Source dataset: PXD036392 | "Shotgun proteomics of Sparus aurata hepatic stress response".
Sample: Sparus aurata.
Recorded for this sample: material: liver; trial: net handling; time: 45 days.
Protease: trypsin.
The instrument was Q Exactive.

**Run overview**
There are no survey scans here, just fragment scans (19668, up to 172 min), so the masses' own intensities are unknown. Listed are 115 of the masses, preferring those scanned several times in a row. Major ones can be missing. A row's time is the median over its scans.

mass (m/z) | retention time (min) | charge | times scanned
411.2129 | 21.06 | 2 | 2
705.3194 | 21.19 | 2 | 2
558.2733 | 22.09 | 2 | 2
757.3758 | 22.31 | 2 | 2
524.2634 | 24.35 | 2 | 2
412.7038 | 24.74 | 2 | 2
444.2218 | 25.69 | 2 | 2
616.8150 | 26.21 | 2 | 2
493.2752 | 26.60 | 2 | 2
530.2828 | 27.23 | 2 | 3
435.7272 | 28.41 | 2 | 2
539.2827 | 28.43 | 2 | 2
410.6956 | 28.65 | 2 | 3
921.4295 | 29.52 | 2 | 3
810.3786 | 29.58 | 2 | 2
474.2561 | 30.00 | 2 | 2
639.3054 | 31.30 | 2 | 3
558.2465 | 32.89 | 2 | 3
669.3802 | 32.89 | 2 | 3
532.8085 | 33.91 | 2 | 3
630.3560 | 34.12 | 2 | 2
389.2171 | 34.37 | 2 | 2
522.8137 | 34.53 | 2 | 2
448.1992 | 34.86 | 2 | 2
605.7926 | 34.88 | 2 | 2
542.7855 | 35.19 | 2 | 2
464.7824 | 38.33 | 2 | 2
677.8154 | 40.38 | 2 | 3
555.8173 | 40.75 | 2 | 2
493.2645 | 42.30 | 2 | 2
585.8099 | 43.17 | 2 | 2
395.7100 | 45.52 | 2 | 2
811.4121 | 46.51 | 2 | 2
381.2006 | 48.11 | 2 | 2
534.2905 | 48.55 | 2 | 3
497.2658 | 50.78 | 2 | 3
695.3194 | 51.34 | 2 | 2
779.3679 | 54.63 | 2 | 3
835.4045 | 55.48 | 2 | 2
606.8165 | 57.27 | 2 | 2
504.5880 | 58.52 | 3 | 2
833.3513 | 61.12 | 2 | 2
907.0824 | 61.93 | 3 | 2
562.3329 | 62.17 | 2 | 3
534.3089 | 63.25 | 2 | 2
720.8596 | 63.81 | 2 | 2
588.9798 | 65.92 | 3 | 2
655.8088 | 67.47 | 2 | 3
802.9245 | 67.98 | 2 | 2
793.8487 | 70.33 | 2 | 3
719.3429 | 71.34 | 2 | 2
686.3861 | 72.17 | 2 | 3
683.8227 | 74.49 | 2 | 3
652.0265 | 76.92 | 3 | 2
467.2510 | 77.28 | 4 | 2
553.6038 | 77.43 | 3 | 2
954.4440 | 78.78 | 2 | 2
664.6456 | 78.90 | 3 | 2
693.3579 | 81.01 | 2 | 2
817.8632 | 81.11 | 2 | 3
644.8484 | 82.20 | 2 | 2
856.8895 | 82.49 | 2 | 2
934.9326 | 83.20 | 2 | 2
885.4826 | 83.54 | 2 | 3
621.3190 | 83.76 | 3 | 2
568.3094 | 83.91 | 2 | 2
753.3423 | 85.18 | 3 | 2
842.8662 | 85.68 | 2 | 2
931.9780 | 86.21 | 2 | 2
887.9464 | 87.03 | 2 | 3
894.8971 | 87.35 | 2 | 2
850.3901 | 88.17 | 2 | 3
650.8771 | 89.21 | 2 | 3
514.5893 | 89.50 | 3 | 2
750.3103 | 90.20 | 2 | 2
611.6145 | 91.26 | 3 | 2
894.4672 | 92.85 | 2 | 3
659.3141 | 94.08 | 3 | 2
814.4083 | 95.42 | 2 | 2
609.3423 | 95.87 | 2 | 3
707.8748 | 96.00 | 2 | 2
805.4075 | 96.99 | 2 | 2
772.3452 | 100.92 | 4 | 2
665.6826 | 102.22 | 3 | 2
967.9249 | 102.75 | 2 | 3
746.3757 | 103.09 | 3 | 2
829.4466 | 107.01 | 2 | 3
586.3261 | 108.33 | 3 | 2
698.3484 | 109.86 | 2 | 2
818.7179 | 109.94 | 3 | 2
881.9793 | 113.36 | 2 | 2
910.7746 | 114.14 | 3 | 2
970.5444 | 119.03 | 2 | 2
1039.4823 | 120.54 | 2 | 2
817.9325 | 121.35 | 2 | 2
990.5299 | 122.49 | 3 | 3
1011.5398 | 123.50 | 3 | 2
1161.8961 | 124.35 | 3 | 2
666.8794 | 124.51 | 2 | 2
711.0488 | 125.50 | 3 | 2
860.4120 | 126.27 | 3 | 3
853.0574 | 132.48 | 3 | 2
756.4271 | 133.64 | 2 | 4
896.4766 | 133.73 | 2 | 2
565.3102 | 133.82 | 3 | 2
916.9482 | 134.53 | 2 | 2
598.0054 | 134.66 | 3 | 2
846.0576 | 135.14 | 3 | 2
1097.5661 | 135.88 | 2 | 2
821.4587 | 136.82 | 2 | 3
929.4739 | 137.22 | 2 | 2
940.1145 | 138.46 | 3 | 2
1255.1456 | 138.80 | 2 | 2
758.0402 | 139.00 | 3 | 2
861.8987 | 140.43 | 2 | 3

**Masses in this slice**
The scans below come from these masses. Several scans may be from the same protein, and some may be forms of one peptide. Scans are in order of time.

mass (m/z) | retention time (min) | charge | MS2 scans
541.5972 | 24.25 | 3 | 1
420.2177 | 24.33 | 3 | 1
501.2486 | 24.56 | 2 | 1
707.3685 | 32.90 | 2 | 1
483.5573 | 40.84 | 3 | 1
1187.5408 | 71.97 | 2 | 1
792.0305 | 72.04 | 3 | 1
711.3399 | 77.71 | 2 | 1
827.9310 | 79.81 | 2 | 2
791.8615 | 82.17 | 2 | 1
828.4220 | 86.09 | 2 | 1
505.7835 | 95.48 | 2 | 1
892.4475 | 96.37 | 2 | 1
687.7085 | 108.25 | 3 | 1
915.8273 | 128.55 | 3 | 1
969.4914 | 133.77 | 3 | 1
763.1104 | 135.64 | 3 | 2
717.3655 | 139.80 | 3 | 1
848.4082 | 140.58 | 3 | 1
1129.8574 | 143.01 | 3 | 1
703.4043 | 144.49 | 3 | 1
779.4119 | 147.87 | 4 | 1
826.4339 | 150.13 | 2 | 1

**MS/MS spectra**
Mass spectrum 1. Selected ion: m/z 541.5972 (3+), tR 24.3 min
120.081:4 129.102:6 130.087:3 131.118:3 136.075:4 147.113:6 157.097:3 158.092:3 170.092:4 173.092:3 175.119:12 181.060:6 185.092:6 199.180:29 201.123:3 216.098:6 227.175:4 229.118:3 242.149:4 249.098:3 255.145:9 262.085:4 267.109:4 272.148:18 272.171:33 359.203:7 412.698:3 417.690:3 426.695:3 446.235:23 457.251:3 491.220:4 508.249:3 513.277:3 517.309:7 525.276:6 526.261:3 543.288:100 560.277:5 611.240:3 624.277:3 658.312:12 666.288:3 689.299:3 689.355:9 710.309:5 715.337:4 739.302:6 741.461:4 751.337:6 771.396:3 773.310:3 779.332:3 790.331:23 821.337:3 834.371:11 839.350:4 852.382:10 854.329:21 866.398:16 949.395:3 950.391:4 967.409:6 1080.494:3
Peptide: IQEHQDTLDPSSPR
P(correct): 0.99
Lower-ranked matches: none
From: Cytochrome P450, family 2, subfamily Y, polypeptide 3 (LOC115575690, A0A671WRS6)
Explained peaks: [(175.119, "y1"), (272.171, "y2"), (359.203, "y3"), (446.235, "y4"), (543.288, "y5"), (272.148, "y5²⁺"), (658.312, "y6"), (771.396, "y7"), (242.149, "b2"), (508.249, "b4"), (751.337, "b6"), (852.382, "b7"), (426.695, "b7²⁺"), (1080.494, "b9"), (158.092, "y1-NH3"), (255.145, "y2-NH3"), (525.276, "y5-H2O"), (526.261, "y5-NH3"), (491.220, "b4-NH3"), (834.371, "b7-H2O"), (417.690, "b7-H2O²⁺"), (624.277, "b11-NH3²⁺"), (157.097, "PS-CO internal"), (185.092, "PS internal"), (201.123, "LD-CO internal"), (229.118, "LD internal"), (249.098, "EH-H2O internal"), (267.109, "EH internal")]

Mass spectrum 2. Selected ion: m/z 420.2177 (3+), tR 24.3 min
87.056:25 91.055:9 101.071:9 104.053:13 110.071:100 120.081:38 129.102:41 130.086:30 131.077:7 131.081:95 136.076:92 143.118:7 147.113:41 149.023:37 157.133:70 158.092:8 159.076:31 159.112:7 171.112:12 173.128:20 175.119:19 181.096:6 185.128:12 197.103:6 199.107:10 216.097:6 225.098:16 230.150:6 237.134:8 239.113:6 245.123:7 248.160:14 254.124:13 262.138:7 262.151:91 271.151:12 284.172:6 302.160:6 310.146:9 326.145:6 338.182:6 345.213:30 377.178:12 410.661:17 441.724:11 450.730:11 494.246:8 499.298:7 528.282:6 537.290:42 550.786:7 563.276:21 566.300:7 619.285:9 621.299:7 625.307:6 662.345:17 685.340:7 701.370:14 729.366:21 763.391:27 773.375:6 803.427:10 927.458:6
Peptide: SALSHTVSVDSR
P(correct): 0.99
Lower-ranked matches: none
From: Sorting and assembly machinery component 50 homolog, like (SAMM50, A0A671VVK7)
Explained peaks: [(175.119, "y1"), (262.151, "y2"), (377.178, "y3"), (563.276, "y5"), (662.345, "y6"), (763.391, "y7"), (450.730, "y8²⁺"), (494.246, "y9²⁺"), (550.786, "y10²⁺"), (159.076, "b2"), (158.092, "y1-NH3"), (245.123, "y2-NH3"), (441.724, "y8-H2O²⁺"), (131.081, "a2"), (326.145, "SHT internal"), (338.182, "LSH internal"), (110.071, "immonium H")]

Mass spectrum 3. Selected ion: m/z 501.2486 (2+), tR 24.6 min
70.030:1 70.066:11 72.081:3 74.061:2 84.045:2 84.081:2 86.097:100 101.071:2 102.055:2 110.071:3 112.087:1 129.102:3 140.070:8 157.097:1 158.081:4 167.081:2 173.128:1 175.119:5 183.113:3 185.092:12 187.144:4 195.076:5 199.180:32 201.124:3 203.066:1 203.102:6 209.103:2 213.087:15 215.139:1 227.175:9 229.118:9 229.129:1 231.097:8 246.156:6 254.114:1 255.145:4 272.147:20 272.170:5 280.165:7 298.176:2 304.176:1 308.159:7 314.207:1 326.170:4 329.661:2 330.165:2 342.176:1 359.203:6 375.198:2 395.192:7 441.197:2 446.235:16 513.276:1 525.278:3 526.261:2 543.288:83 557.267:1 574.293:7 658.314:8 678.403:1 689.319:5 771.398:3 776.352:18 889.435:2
Peptide: ETLDPSSPR
P(correct): 0.99
Lower-ranked matches: none
From: Cytochrome P450, family 2, subfamily Y, polypeptide 3 (LOC115575969, A0A671WT51)
Explained peaks: [(175.119, "y1"), (272.170, "y2"), (359.203, "y3"), (446.235, "y4"), (543.288, "y5"), (272.147, "y5²⁺"), (658.314, "y6"), (329.661, "y6²⁺"), (771.398, "y7"), (231.097, "b2"), (255.145, "y2-NH3"), (342.176, "y3-NH3"), (525.278, "y5-H2O"), (526.261, "y5-NH3"), (213.087, "b2-H2O"), (326.170, "b3-H2O"), (441.197, "b4-H2O"), (102.055, "a1"), (203.102, "a2"), (157.097, "PS-CO internal"), (167.081, "PS-H2O internal"), (185.092, "PS internal"), (187.144, "TL-CO internal"), (201.124, "LD-CO internal"), (215.139, "TL internal"), (229.118, "LD internal"), (330.165, "TLD internal"), (70.066, "immonium P"), (74.061, "immonium T"), (84.045, "immonium E-H2O"), (86.097, "immonium L/I"), (112.087, "immonium R-NH3")]
Another precursor seems to contribute: LLSDQAEAR/2 at m/z 501.76, with b2 227.175, y2 246.156, b3 314.207, y3 375.198, y5 574.293, y6 689.319, y7 776.352, y8 889.435

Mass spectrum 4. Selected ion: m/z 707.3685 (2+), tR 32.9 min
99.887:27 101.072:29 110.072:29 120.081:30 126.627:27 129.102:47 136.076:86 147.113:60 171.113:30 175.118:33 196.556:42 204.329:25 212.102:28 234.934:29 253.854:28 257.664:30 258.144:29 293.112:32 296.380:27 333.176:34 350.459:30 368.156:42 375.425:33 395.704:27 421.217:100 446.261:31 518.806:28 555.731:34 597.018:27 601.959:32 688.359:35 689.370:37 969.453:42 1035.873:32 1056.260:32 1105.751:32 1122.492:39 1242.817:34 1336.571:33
Peptide: no reliable match

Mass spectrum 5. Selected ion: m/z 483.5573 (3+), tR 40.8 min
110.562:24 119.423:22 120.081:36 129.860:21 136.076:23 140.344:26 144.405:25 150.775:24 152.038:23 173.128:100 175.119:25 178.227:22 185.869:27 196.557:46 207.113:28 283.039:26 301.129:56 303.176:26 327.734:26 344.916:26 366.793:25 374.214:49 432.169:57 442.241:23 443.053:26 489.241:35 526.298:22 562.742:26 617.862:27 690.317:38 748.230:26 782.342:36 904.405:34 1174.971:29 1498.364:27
Peptide: YHMVDIGGSDAQR
P(correct): 0.99
Lower-ranked matches: none
From: Tetratricopeptide repeat protein 38 (TTC38, A0A671YTU2)
Explained peaks: [(175.119, "y1"), (303.176, "y2"), (374.214, "y3"), (489.241, "y4"), (690.317, "y7"), (301.129, "b2"), (432.169, "b3"), (136.076, "immonium Y")]

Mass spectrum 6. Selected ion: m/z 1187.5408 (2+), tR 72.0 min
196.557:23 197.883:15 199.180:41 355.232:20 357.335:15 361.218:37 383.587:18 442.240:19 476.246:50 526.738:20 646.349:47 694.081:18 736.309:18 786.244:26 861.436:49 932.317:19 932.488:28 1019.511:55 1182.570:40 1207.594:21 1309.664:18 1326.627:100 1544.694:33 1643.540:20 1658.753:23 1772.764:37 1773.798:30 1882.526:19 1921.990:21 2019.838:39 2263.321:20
Peptide: ILQSC(cam)GGNSMGSYSASQGIDSVR
P(correct): 0.99
Lower-ranked matches: none
From: alanine transaminase (Q6K0C2)
Explained peaks: [(361.218, "y3"), (476.246, "y4"), (646.349, "y6"), (861.436, "y8"), (932.488, "y9"), (1019.511, "y10"), (1182.570, "y11"), (1326.627, "y13"), (1544.694, "y15"), (1658.753, "y16"), (1772.764, "y18"), (2019.838, "y20"), (355.232, "b3"), (199.180, "a2")]

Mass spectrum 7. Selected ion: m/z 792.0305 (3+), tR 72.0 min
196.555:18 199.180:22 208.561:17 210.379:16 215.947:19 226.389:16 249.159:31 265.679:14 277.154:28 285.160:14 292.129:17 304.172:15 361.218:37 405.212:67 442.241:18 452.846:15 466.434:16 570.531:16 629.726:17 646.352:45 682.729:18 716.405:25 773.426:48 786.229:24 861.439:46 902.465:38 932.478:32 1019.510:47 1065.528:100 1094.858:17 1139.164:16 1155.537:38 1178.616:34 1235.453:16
Same neutral mass as scan 6, at another charge and at about the same time. Shared peaks include scan 6's y3, y6, y8, y9 and y10.
Peptide: ILQSC(cam)GGNSMGSYSASQGIDSVR
P(correct): 0.60
Lower-ranked matches: none
From: alanine transaminase (Q6K0C2), if the peptide is right
Explained peaks: [(361.218, "y3"), (646.352, "y6"), (861.439, "y8"), (932.478, "y9"), (1019.510, "y10"), (199.180, "a2")]

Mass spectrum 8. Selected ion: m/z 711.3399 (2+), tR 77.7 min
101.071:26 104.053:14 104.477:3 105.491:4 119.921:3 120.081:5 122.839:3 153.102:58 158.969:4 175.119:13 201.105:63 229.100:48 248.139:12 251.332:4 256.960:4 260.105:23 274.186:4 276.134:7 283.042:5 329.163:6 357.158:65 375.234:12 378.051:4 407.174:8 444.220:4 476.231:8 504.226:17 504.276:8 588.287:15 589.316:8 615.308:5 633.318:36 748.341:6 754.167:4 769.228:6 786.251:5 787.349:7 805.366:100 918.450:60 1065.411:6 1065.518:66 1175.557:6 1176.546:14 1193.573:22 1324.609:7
Peptide: PMQFLGDEETVR
P(correct): 0.99
Lower-ranked matches: none
From: Phosphoglycerate mutase (LOC115596456, A0A671YQM0)
Explained peaks: [(175.119, "y1"), (274.186, "y2"), (375.234, "y3"), (504.276, "y4"), (633.318, "y5"), (748.341, "y6"), (805.366, "y7"), (918.450, "y8"), (1065.518, "y9"), (1193.573, "y10"), (1324.609, "y11"), (229.100, "b2"), (357.158, "b3"), (504.226, "b4"), (615.308, "y5-H2O"), (787.349, "y7-H2O"), (1175.557, "y10-H2O"), (1176.546, "y10-NH3"), (588.287, "y10-H2O²⁺"), (201.105, "a2"), (329.163, "a3"), (476.231, "a4"), (248.139, "QF-CO internal"), (260.105, "MQ internal"), (276.134, "QF internal"), (407.174, "MQF internal"), (101.071, "immonium Q"), (104.053, "immonium M"), (120.081, "immonium F")]

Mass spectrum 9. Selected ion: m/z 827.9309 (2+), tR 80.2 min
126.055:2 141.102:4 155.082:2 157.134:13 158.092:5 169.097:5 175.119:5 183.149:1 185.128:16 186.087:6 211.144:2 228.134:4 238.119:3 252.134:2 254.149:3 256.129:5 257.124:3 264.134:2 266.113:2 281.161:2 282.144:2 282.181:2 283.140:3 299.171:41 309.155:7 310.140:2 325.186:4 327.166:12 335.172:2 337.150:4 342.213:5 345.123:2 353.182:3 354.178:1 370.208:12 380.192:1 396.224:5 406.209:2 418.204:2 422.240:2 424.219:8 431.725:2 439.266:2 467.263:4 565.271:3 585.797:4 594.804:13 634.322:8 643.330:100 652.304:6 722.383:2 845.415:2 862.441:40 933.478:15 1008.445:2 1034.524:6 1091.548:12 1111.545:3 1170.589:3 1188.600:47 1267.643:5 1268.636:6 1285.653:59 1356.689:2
Peptide: ALNAPPGTAPISFNER
P(correct): 0.99
Lower-ranked matches: none
From: Alanine--glyoxylate aminotransferase (AGXT, A0A671UVS9)
Explained peaks: [(175.119, "y1"), (418.204, "y3"), (565.271, "y4"), (652.304, "y5"), (862.441, "y7"), (933.478, "y8"), (1034.524, "y9"), (1091.548, "y10"), (1188.600, "y11"), (594.804, "y11²⁺"), (1285.653, "y12"), (643.330, "y12²⁺"), (1356.689, "y13"), (185.128, "b2"), (299.171, "b3"), (370.208, "b4"), (467.263, "b5"), (722.383, "b8"), (158.092, "y1-NH3"), (845.415, "y7-NH3"), (1170.589, "y11-H2O"), (585.797, "y11-H2O²⁺"), (1267.643, "y12-H2O"), (1268.636, "y12-NH3"), (634.322, "y12-H2O²⁺"), (281.161, "b3-H2O"), (282.144, "b3-NH3"), (353.182, "b4-NH3"), (157.134, "a2"), (342.213, "a4"), (439.266, "a5"), (141.102, "AP-CO internal"), (155.082, "PG internal"), (169.097, "AP internal"), (183.149, "PI-CO internal"), (186.087, "NA internal"), (211.144, "PI internal"), (228.134, "LN internal"), (238.119, "PGT-H2O internal"), (252.134, "PPG internal"), (256.129, "PGT internal"), (282.181, "API internal"), (283.140, "NAP internal"), (327.166, "PGTA internal"), (380.192, "NAPP internal"), (396.224, "LNAP internal"), (424.219, "PPGTA internal")]

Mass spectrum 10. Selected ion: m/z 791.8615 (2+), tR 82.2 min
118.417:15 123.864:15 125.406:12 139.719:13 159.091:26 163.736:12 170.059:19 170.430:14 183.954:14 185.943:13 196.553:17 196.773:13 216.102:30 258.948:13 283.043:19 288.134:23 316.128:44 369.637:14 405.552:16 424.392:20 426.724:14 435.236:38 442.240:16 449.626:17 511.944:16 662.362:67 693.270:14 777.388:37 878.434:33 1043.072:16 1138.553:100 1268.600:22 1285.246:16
Peptide: WEEPYTDGVAPYR
P(correct): 0.99
Lower-ranked matches: none
From: protein-glutamine gamma-glutamyltransferase (tgm2l, A0A671VEC6)
Explained peaks: [(435.236, "y3"), (662.362, "y6"), (777.388, "y7"), (878.434, "y8"), (1138.553, "y10"), (316.128, "b2"), (288.134, "a2"), (159.091, "immonium W")]

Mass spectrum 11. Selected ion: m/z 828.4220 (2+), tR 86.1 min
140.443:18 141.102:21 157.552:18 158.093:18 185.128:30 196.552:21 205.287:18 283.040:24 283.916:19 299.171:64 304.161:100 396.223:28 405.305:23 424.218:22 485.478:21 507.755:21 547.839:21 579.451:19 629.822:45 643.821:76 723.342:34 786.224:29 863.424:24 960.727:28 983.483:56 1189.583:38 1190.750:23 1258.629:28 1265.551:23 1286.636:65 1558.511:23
Against scan 9, this peptide measures about 0.98 Da heavier. Shared peaks include scan 9's b2 and b3. Shifted by that mass, divided by the ion's charge: scan 9's y7 to 863.424, y11 to 1189.583, y12 to 1286.636, y12²⁺ to 643.821.
Peptide: ALNAPPGTAPISFN(deam)ER
P(correct): 0.90
Lower-ranked matches: none
From: Alanine--glyoxylate aminotransferase (AGXT, A0A671UVS9)
Explained peaks: [(304.161, "y2"), (863.424, "y7"), (1189.583, "y11"), (1286.636, "y12"), (643.821, "y12²⁺"), (185.128, "b2"), (299.171, "b3"), (158.093, "y1-NH3"), (396.223, "LNAP internal"), (424.218, "PPGTA internal")]

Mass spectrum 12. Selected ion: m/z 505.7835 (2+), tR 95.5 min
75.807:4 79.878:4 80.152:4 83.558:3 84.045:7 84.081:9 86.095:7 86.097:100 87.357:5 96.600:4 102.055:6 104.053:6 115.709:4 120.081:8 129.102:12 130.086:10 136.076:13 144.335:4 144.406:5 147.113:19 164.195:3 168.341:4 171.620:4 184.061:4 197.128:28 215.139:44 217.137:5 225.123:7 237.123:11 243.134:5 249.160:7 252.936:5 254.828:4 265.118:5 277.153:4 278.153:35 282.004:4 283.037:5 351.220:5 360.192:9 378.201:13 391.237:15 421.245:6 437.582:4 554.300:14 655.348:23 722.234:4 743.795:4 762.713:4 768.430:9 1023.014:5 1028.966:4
Peptide: ELLTYIMK
P(correct): 0.99
Lower-ranked matches: none
From: Alanine--glyoxylate aminotransferase (AGXT, A0A671UVS9)
Explained peaks: [(147.113, "y1"), (278.153, "y2"), (391.237, "y3"), (554.300, "y4"), (655.348, "y5"), (768.430, "y6"), (243.134, "b2"), (129.102, "y1-H2O"), (130.086, "y1-NH3"), (225.123, "b2-H2O"), (102.055, "a1"), (215.139, "a2"), (237.123, "TY-CO internal"), (249.160, "YI-CO internal"), (265.118, "TY internal"), (277.153, "YI internal"), (360.192, "LTY-H2O internal"), (378.201, "LTY internal"), (84.045, "immonium E-H2O"), (84.081, "immonium K-NH3"), (86.097, "immonium L/I"), (104.053, "immonium M"), (136.076, "immonium Y")]

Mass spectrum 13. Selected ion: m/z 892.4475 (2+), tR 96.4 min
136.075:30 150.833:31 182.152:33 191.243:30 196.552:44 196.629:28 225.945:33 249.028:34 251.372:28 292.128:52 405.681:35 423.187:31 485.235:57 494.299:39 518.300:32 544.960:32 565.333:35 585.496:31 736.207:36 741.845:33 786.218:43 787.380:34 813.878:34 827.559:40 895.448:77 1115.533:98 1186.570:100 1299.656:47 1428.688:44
Peptide: LNQELAGYTGGDASFLK
P(correct): 0.90
Lower-ranked matches: none
From: Sorting and assembly machinery component 50 homolog, like (SAMM50, A0A671VVK7)
Explained peaks: [(494.299, "y4"), (565.333, "y5"), (895.448, "y9"), (1115.533, "y11"), (1186.570, "y12"), (1299.656, "y13"), (1428.688, "y14"), (485.235, "b4"), (292.128, "AGY internal"), (136.075, "immonium Y")]

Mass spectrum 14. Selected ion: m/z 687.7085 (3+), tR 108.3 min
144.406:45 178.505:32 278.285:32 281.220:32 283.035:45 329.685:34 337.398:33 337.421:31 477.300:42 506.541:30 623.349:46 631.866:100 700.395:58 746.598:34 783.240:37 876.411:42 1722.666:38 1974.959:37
Peptide: LWNTFHPPDLVRPALER
P(correct): 0.60
Lower-ranked matches: none
From: NADP-dependent oxidoreductase domain-containing protein (LOC115595426, A0A671V8K8), if the peptide is right
Explained peaks: [(477.300, "y8²⁺"), (631.866, "y11²⁺"), (700.395, "y12²⁺"), (623.349, "y11-NH3²⁺")]

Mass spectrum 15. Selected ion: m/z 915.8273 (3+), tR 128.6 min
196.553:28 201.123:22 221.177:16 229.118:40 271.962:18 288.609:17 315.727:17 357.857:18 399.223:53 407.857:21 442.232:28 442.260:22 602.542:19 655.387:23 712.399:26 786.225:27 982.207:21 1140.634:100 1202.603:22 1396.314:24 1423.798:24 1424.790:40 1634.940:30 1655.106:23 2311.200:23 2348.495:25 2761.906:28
Peptide: DLLGIEGAEDVPLPSVPSTSLPSRPAK
P(correct): 0.60
Lower-ranked matches: none
From: a variant or close relative of Charged multivesicular body protein 4Bb (LOC115585719, A0A671VWL8), if the peptide is right
Explained peaks: [(655.387, "y6"), (1140.634, "y11"), (1423.798, "y14"), (712.399, "y14²⁺"), (229.118, "b2"), (399.223, "b4"), (201.123, "a2"), (1424.790, "y14 iso1")]

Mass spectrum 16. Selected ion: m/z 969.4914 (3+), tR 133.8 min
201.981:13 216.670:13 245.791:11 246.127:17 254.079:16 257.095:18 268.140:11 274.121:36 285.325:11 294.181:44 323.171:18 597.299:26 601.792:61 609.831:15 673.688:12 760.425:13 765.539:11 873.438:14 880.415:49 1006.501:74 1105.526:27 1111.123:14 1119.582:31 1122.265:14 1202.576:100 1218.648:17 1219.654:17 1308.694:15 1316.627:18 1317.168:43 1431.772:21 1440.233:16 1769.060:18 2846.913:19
Peptide: LC(cam)PPVPGQALMDLVVNPPQPGEPSHEK
P(correct): 0.60
Lower-ranked matches: none
From: alanine transaminase (Q6K0C2), if the peptide is right
Explained peaks: [(597.299, "y5"), (880.415, "y8"), (1105.526, "y10"), (1202.576, "y11"), (601.792, "y11²⁺"), (1316.627, "y12"), (1317.168, "y25²⁺"), (274.121, "b2"), (246.127, "a2"), (294.181, "PPV internal"), (323.171, "PPQ internal")]

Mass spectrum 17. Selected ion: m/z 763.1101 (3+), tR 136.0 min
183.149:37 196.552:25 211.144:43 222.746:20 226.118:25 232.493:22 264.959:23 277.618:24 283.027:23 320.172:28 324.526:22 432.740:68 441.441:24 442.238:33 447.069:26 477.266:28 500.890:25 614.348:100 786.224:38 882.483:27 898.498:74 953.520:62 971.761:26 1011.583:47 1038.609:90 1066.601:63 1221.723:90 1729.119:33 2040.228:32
Peptide: YRLPPGPTALPLIGNLPQLEK
P(correct): 0.90
Lower-ranked matches: none
From: Cytochrome P450, family 2, subfamily Y, polypeptide 3 (LOC115575969, A0A671WT51)
Explained peaks: [(614.348, "y5"), (898.498, "y8"), (1011.583, "y9"), (1221.723, "y11"), (320.172, "b2"), (882.483, "b8"), (953.520, "b9"), (477.266, "b9²⁺"), (1066.601, "b10"), (432.740, "b8-H2O²⁺"), (1038.609, "a10"), (183.149, "LP-CO internal"), (211.144, "LP internal"), (226.118, "PQ internal")]

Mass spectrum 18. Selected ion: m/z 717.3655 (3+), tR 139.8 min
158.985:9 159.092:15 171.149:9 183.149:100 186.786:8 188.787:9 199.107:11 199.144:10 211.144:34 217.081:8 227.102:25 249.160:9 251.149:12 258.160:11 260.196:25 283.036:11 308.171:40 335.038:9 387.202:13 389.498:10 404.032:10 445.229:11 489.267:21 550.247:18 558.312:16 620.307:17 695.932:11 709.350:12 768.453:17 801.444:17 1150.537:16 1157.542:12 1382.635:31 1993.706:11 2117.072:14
Peptide: PIIGHLHPEMYEIMNDIK
P(correct): 0.90
Lower-ranked matches: none
From: Alanine--glyoxylate aminotransferase (AGXT, A0A671UVS9)
Explained peaks: [(260.196, "y2"), (489.267, "y4"), (620.307, "y5"), (1382.635, "y11"), (211.144, "b2"), (768.453, "b7"), (709.350, "b12²⁺"), (183.149, "a2"), (199.107, "PE-CO internal"), (227.102, "PE internal"), (251.149, "HL internal"), (308.171, "IGH internal"), (445.229, "GHLH internal")]

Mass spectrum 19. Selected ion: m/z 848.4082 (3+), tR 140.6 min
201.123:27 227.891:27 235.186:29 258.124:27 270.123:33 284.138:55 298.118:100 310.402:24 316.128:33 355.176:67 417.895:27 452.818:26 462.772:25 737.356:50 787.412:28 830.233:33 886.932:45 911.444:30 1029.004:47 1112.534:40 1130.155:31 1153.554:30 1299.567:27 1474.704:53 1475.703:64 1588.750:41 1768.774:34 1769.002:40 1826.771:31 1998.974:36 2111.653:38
Peptide: EWATPWAINPQHFLDQNSNFK
P(correct): 0.90
Lower-ranked matches: none
From: a variant or close relative of Cytochrome P450, family 2, subfamily Y, polypeptide 3 (LOC115575969, A0A671WT51)
Explained peaks: [(737.356, "y6"), (1112.534, "y9"), (1474.704, "y12"), (1588.750, "y13"), (886.932, "y15²⁺"), (316.128, "b2"), (298.118, "b2-H2O"), (355.176, "PWA internal"), (1475.703, "y12 iso1")]

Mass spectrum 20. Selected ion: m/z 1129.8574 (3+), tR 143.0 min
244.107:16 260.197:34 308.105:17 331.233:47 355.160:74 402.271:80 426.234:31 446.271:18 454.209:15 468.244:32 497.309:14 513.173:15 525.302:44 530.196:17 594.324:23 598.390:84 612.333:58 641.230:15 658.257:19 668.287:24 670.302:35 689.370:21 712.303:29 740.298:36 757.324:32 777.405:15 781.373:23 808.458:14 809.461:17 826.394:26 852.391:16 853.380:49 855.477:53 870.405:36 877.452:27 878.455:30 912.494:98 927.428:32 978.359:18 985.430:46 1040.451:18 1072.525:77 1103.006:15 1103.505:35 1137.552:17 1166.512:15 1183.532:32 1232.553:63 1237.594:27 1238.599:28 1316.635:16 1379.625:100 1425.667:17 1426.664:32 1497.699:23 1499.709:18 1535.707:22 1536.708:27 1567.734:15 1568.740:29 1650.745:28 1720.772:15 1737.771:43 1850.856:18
Peptide: GNDGWQVLDPTPQELSDGVFC(cam)C(cam)GPC(cam)PVAAIK
P(correct): 0.99
Lower-ranked matches: none
From: protein-glutamine gamma-glutamyltransferase (tgm2l, A0A671VEC6)
Explained peaks: [(260.197, "y2"), (331.233, "y3"), (402.271, "y4"), (598.390, "y6"), (855.477, "y8"), (912.494, "y9"), (1072.525, "y10"), (1232.553, "y11"), (1379.625, "y12"), (1535.707, "y14"), (1737.771, "y16"), (1850.856, "y17"), (1103.006, "y20²⁺"), (530.196, "b5"), (658.257, "b6"), (757.324, "b7"), (870.405, "b8"), (985.430, "b9"), (1183.532, "b11"), (513.173, "b5-NH3"), (641.230, "b6-NH3"), (740.298, "b7-NH3"), (852.391, "b8-H2O"), (853.380, "b8-NH3"), (1166.512, "b11-NH3"), (1720.772, "b16-NH3"), (244.107, "GW internal"), (308.105, "FC(cam) internal"), (355.160, "PQE internal"), (454.209, "PC(cam)PV internal"), (468.244, "PQEL internal"), (670.302, "PQELSD internal"), (1103.505, "y20²⁺ iso1"), (1536.708, "y14 iso1")]

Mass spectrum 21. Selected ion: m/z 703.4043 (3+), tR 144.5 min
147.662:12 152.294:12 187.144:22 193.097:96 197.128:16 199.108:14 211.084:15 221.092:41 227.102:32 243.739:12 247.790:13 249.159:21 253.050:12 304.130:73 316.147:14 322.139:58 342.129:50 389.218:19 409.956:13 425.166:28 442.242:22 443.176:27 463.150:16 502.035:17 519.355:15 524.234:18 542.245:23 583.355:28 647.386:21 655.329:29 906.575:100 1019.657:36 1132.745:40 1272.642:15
Peptide: GYTIPEDTVIIPLLHSVLK
P(correct): 0.90
Lower-ranked matches: none
From: a variant or close relative of Cytochrome P450, family 2, subfamily Y, polypeptide 3 (LOC115575969, A0A671WT51)
Explained peaks: [(583.355, "y5"), (906.575, "y8"), (1019.657, "y9"), (1132.745, "y10"), (221.092, "b2"), (322.139, "b3"), (304.130, "b3-H2O"), (193.097, "a2"), (199.108, "PE-CO internal"), (227.102, "PE internal"), (316.147, "DTV internal"), (342.129, "PED internal"), (443.176, "PEDT internal"), (542.245, "PEDTV internal"), (647.386, "PLLHSV internal"), (655.329, "PEDTVI internal")]

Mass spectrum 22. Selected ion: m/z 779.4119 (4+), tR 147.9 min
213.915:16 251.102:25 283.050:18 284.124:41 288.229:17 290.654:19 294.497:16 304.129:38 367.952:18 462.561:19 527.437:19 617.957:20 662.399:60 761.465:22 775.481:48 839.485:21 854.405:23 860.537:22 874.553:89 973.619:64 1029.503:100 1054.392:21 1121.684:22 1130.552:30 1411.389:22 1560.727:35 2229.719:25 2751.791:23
Peptide: ILAHNLIVVIASYFPADFTPEAHVSFDK
P(correct): 0.90
Lower-ranked matches: none
From: Alpha-1 globin (LOC115576217, Q19LH3)
Explained peaks: [(1029.503, "y9"), (1130.552, "y10"), (1560.727, "y14"), (854.405, "y15²⁺"), (662.399, "b6"), (775.481, "b7"), (874.553, "b8"), (973.619, "b9"), (251.102, "SY internal"), (284.124, "PAD internal")]

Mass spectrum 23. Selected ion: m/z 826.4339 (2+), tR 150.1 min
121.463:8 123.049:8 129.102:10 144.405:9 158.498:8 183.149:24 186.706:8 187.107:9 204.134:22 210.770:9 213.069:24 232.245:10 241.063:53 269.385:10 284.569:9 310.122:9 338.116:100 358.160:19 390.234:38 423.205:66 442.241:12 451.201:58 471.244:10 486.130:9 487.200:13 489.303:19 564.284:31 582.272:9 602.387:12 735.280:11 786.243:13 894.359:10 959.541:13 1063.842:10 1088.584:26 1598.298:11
Peptide: C(pyrocam)PPLLEDELLVSVGK
P(correct): 0.75
Lower-ranked matches: none
From: NADP-dependent oxidoreductase domain-containing protein (LOC115595426, A0A671V8K8), if the peptide is right
Explained peaks: [(204.134, "y2"), (390.234, "y4"), (489.303, "y5"), (602.387, "y6"), (959.541, "y9"), (1088.584, "y10"), (241.063, "b2"), (338.116, "b3"), (451.201, "b4"), (564.284, "b5"), (129.102, "y1-H2O"), (187.107, "y2-NH3"), (213.069, "a2"), (310.122, "a3"), (423.205, "a4"), (358.160, "LED internal"), (471.244, "LLED internal"), (487.200, "LEDE internal")]

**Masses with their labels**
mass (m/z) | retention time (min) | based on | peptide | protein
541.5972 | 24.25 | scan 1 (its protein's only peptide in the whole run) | IQEHQDTLDPSSPR | Cytochrome P450, family 2, subfamily Y, polypeptide 3 (A0A671WRS6) (rests on one peptide)
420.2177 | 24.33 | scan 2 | SALSHTVSVDSR | SAMM50
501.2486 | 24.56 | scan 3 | ETLDPSSPR | Cytochrome P450, family 2, subfamily Y, polypeptide 3 (A0A671WT51)
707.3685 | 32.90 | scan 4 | unknown | -
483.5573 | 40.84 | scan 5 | YHMVDIGGSDAQR | TTC38
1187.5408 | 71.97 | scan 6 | ILQSC(cam)GGNSMGSYSASQGIDSVR | alanine transaminase (Q6K0C2)
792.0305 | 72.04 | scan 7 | ILQSC(cam)GGNSMGSYSASQGIDSVR (uncertain) | alanine transaminase (Q6K0C2), if the peptide is right
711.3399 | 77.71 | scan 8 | PMQFLGDEETVR | Phosphoglycerate mutase (A0A671YQM0)
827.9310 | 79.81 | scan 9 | ALNAPPGTAPISFNER | AGXT
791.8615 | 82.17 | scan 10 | WEEPYTDGVAPYR | tgm2l
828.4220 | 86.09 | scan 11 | ALNAPPGTAPISFN(deam)ER | AGXT
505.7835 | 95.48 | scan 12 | ELLTYIMK | AGXT
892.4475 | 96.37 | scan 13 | LNQELAGYTGGDASFLK | SAMM50
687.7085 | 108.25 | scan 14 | LWNTFHPPDLVRPALER (uncertain) | NADP-dependent oxidoreductase domain-containing protein (A0A671V8K8), if the peptide is right
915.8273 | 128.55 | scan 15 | DLLGIEGAEDVPLPSVPSTSLPSRPAK (uncertain) | a variant or close relative of Charged multivesicular body protein 4Bb (A0A671VWL8), if the peptide is right
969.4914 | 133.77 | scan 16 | LC(cam)PPVPGQALMDLVVNPPQPGEPSHEK (uncertain) | alanine transaminase (Q6K0C2), if the peptide is right
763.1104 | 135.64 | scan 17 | YRLPPGPTALPLIGNLPQLEK | Cytochrome P450, family 2, subfamily Y, polypeptide 3 (A0A671WT51)
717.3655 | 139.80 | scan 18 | PIIGHLHPEMYEIMNDIK | AGXT
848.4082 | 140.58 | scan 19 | EWATPWAINPQHFLDQNSNFK | a variant or close relative of Cytochrome P450, family 2, subfamily Y, polypeptide 3 (A0A671WT51)
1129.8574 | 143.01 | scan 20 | GNDGWQVLDPTPQELSDGVFC(cam)C(cam)GPC(cam)PVAAIK | tgm2l
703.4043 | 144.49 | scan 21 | GYTIPEDTVIIPLLHSVLK | a variant or close relative of Cytochrome P450, family 2, subfamily Y, polypeptide 3 (A0A671WT51)
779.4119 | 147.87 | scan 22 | ILAHNLIVVIASYFPADFTPEAHVSFDK | Alpha-1 globin (Q19LH3)
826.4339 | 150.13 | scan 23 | C(pyrocam)PPLLEDELLVSVGK (uncertain) | NADP-dependent oxidoreductase domain-containing protein (A0A671V8K8), if the peptide is right

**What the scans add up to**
- Scans 2 and 13: 2 peptides of Sorting and assembly machinery component 50 homolog, like (SAMM50, A0A671VVK7). These scans cover residues 257-268 and 282-298 of its 470 residues.
- Scans 3, 17, 19 and 21: 4 peptides of Cytochrome P450, family 2, subfamily Y, polypeptide 3 (LOC115575969, A0A671WT51) or of its close relatives.
- Scans 9, 11, 12 and 18: 3 peptides of Alanine--glyoxylate aminotransferase (AGXT, A0A671UVS9). These scans cover residues 140-157, 306-321 and 431-438 of its 489 residues.
- Scans 10 and 20: 2 peptides of protein-glutamine gamma-glutamyltransferase (tgm2l, A0A671VEC6). These scans cover residues 302-314 and 413-443 of its 760 residues.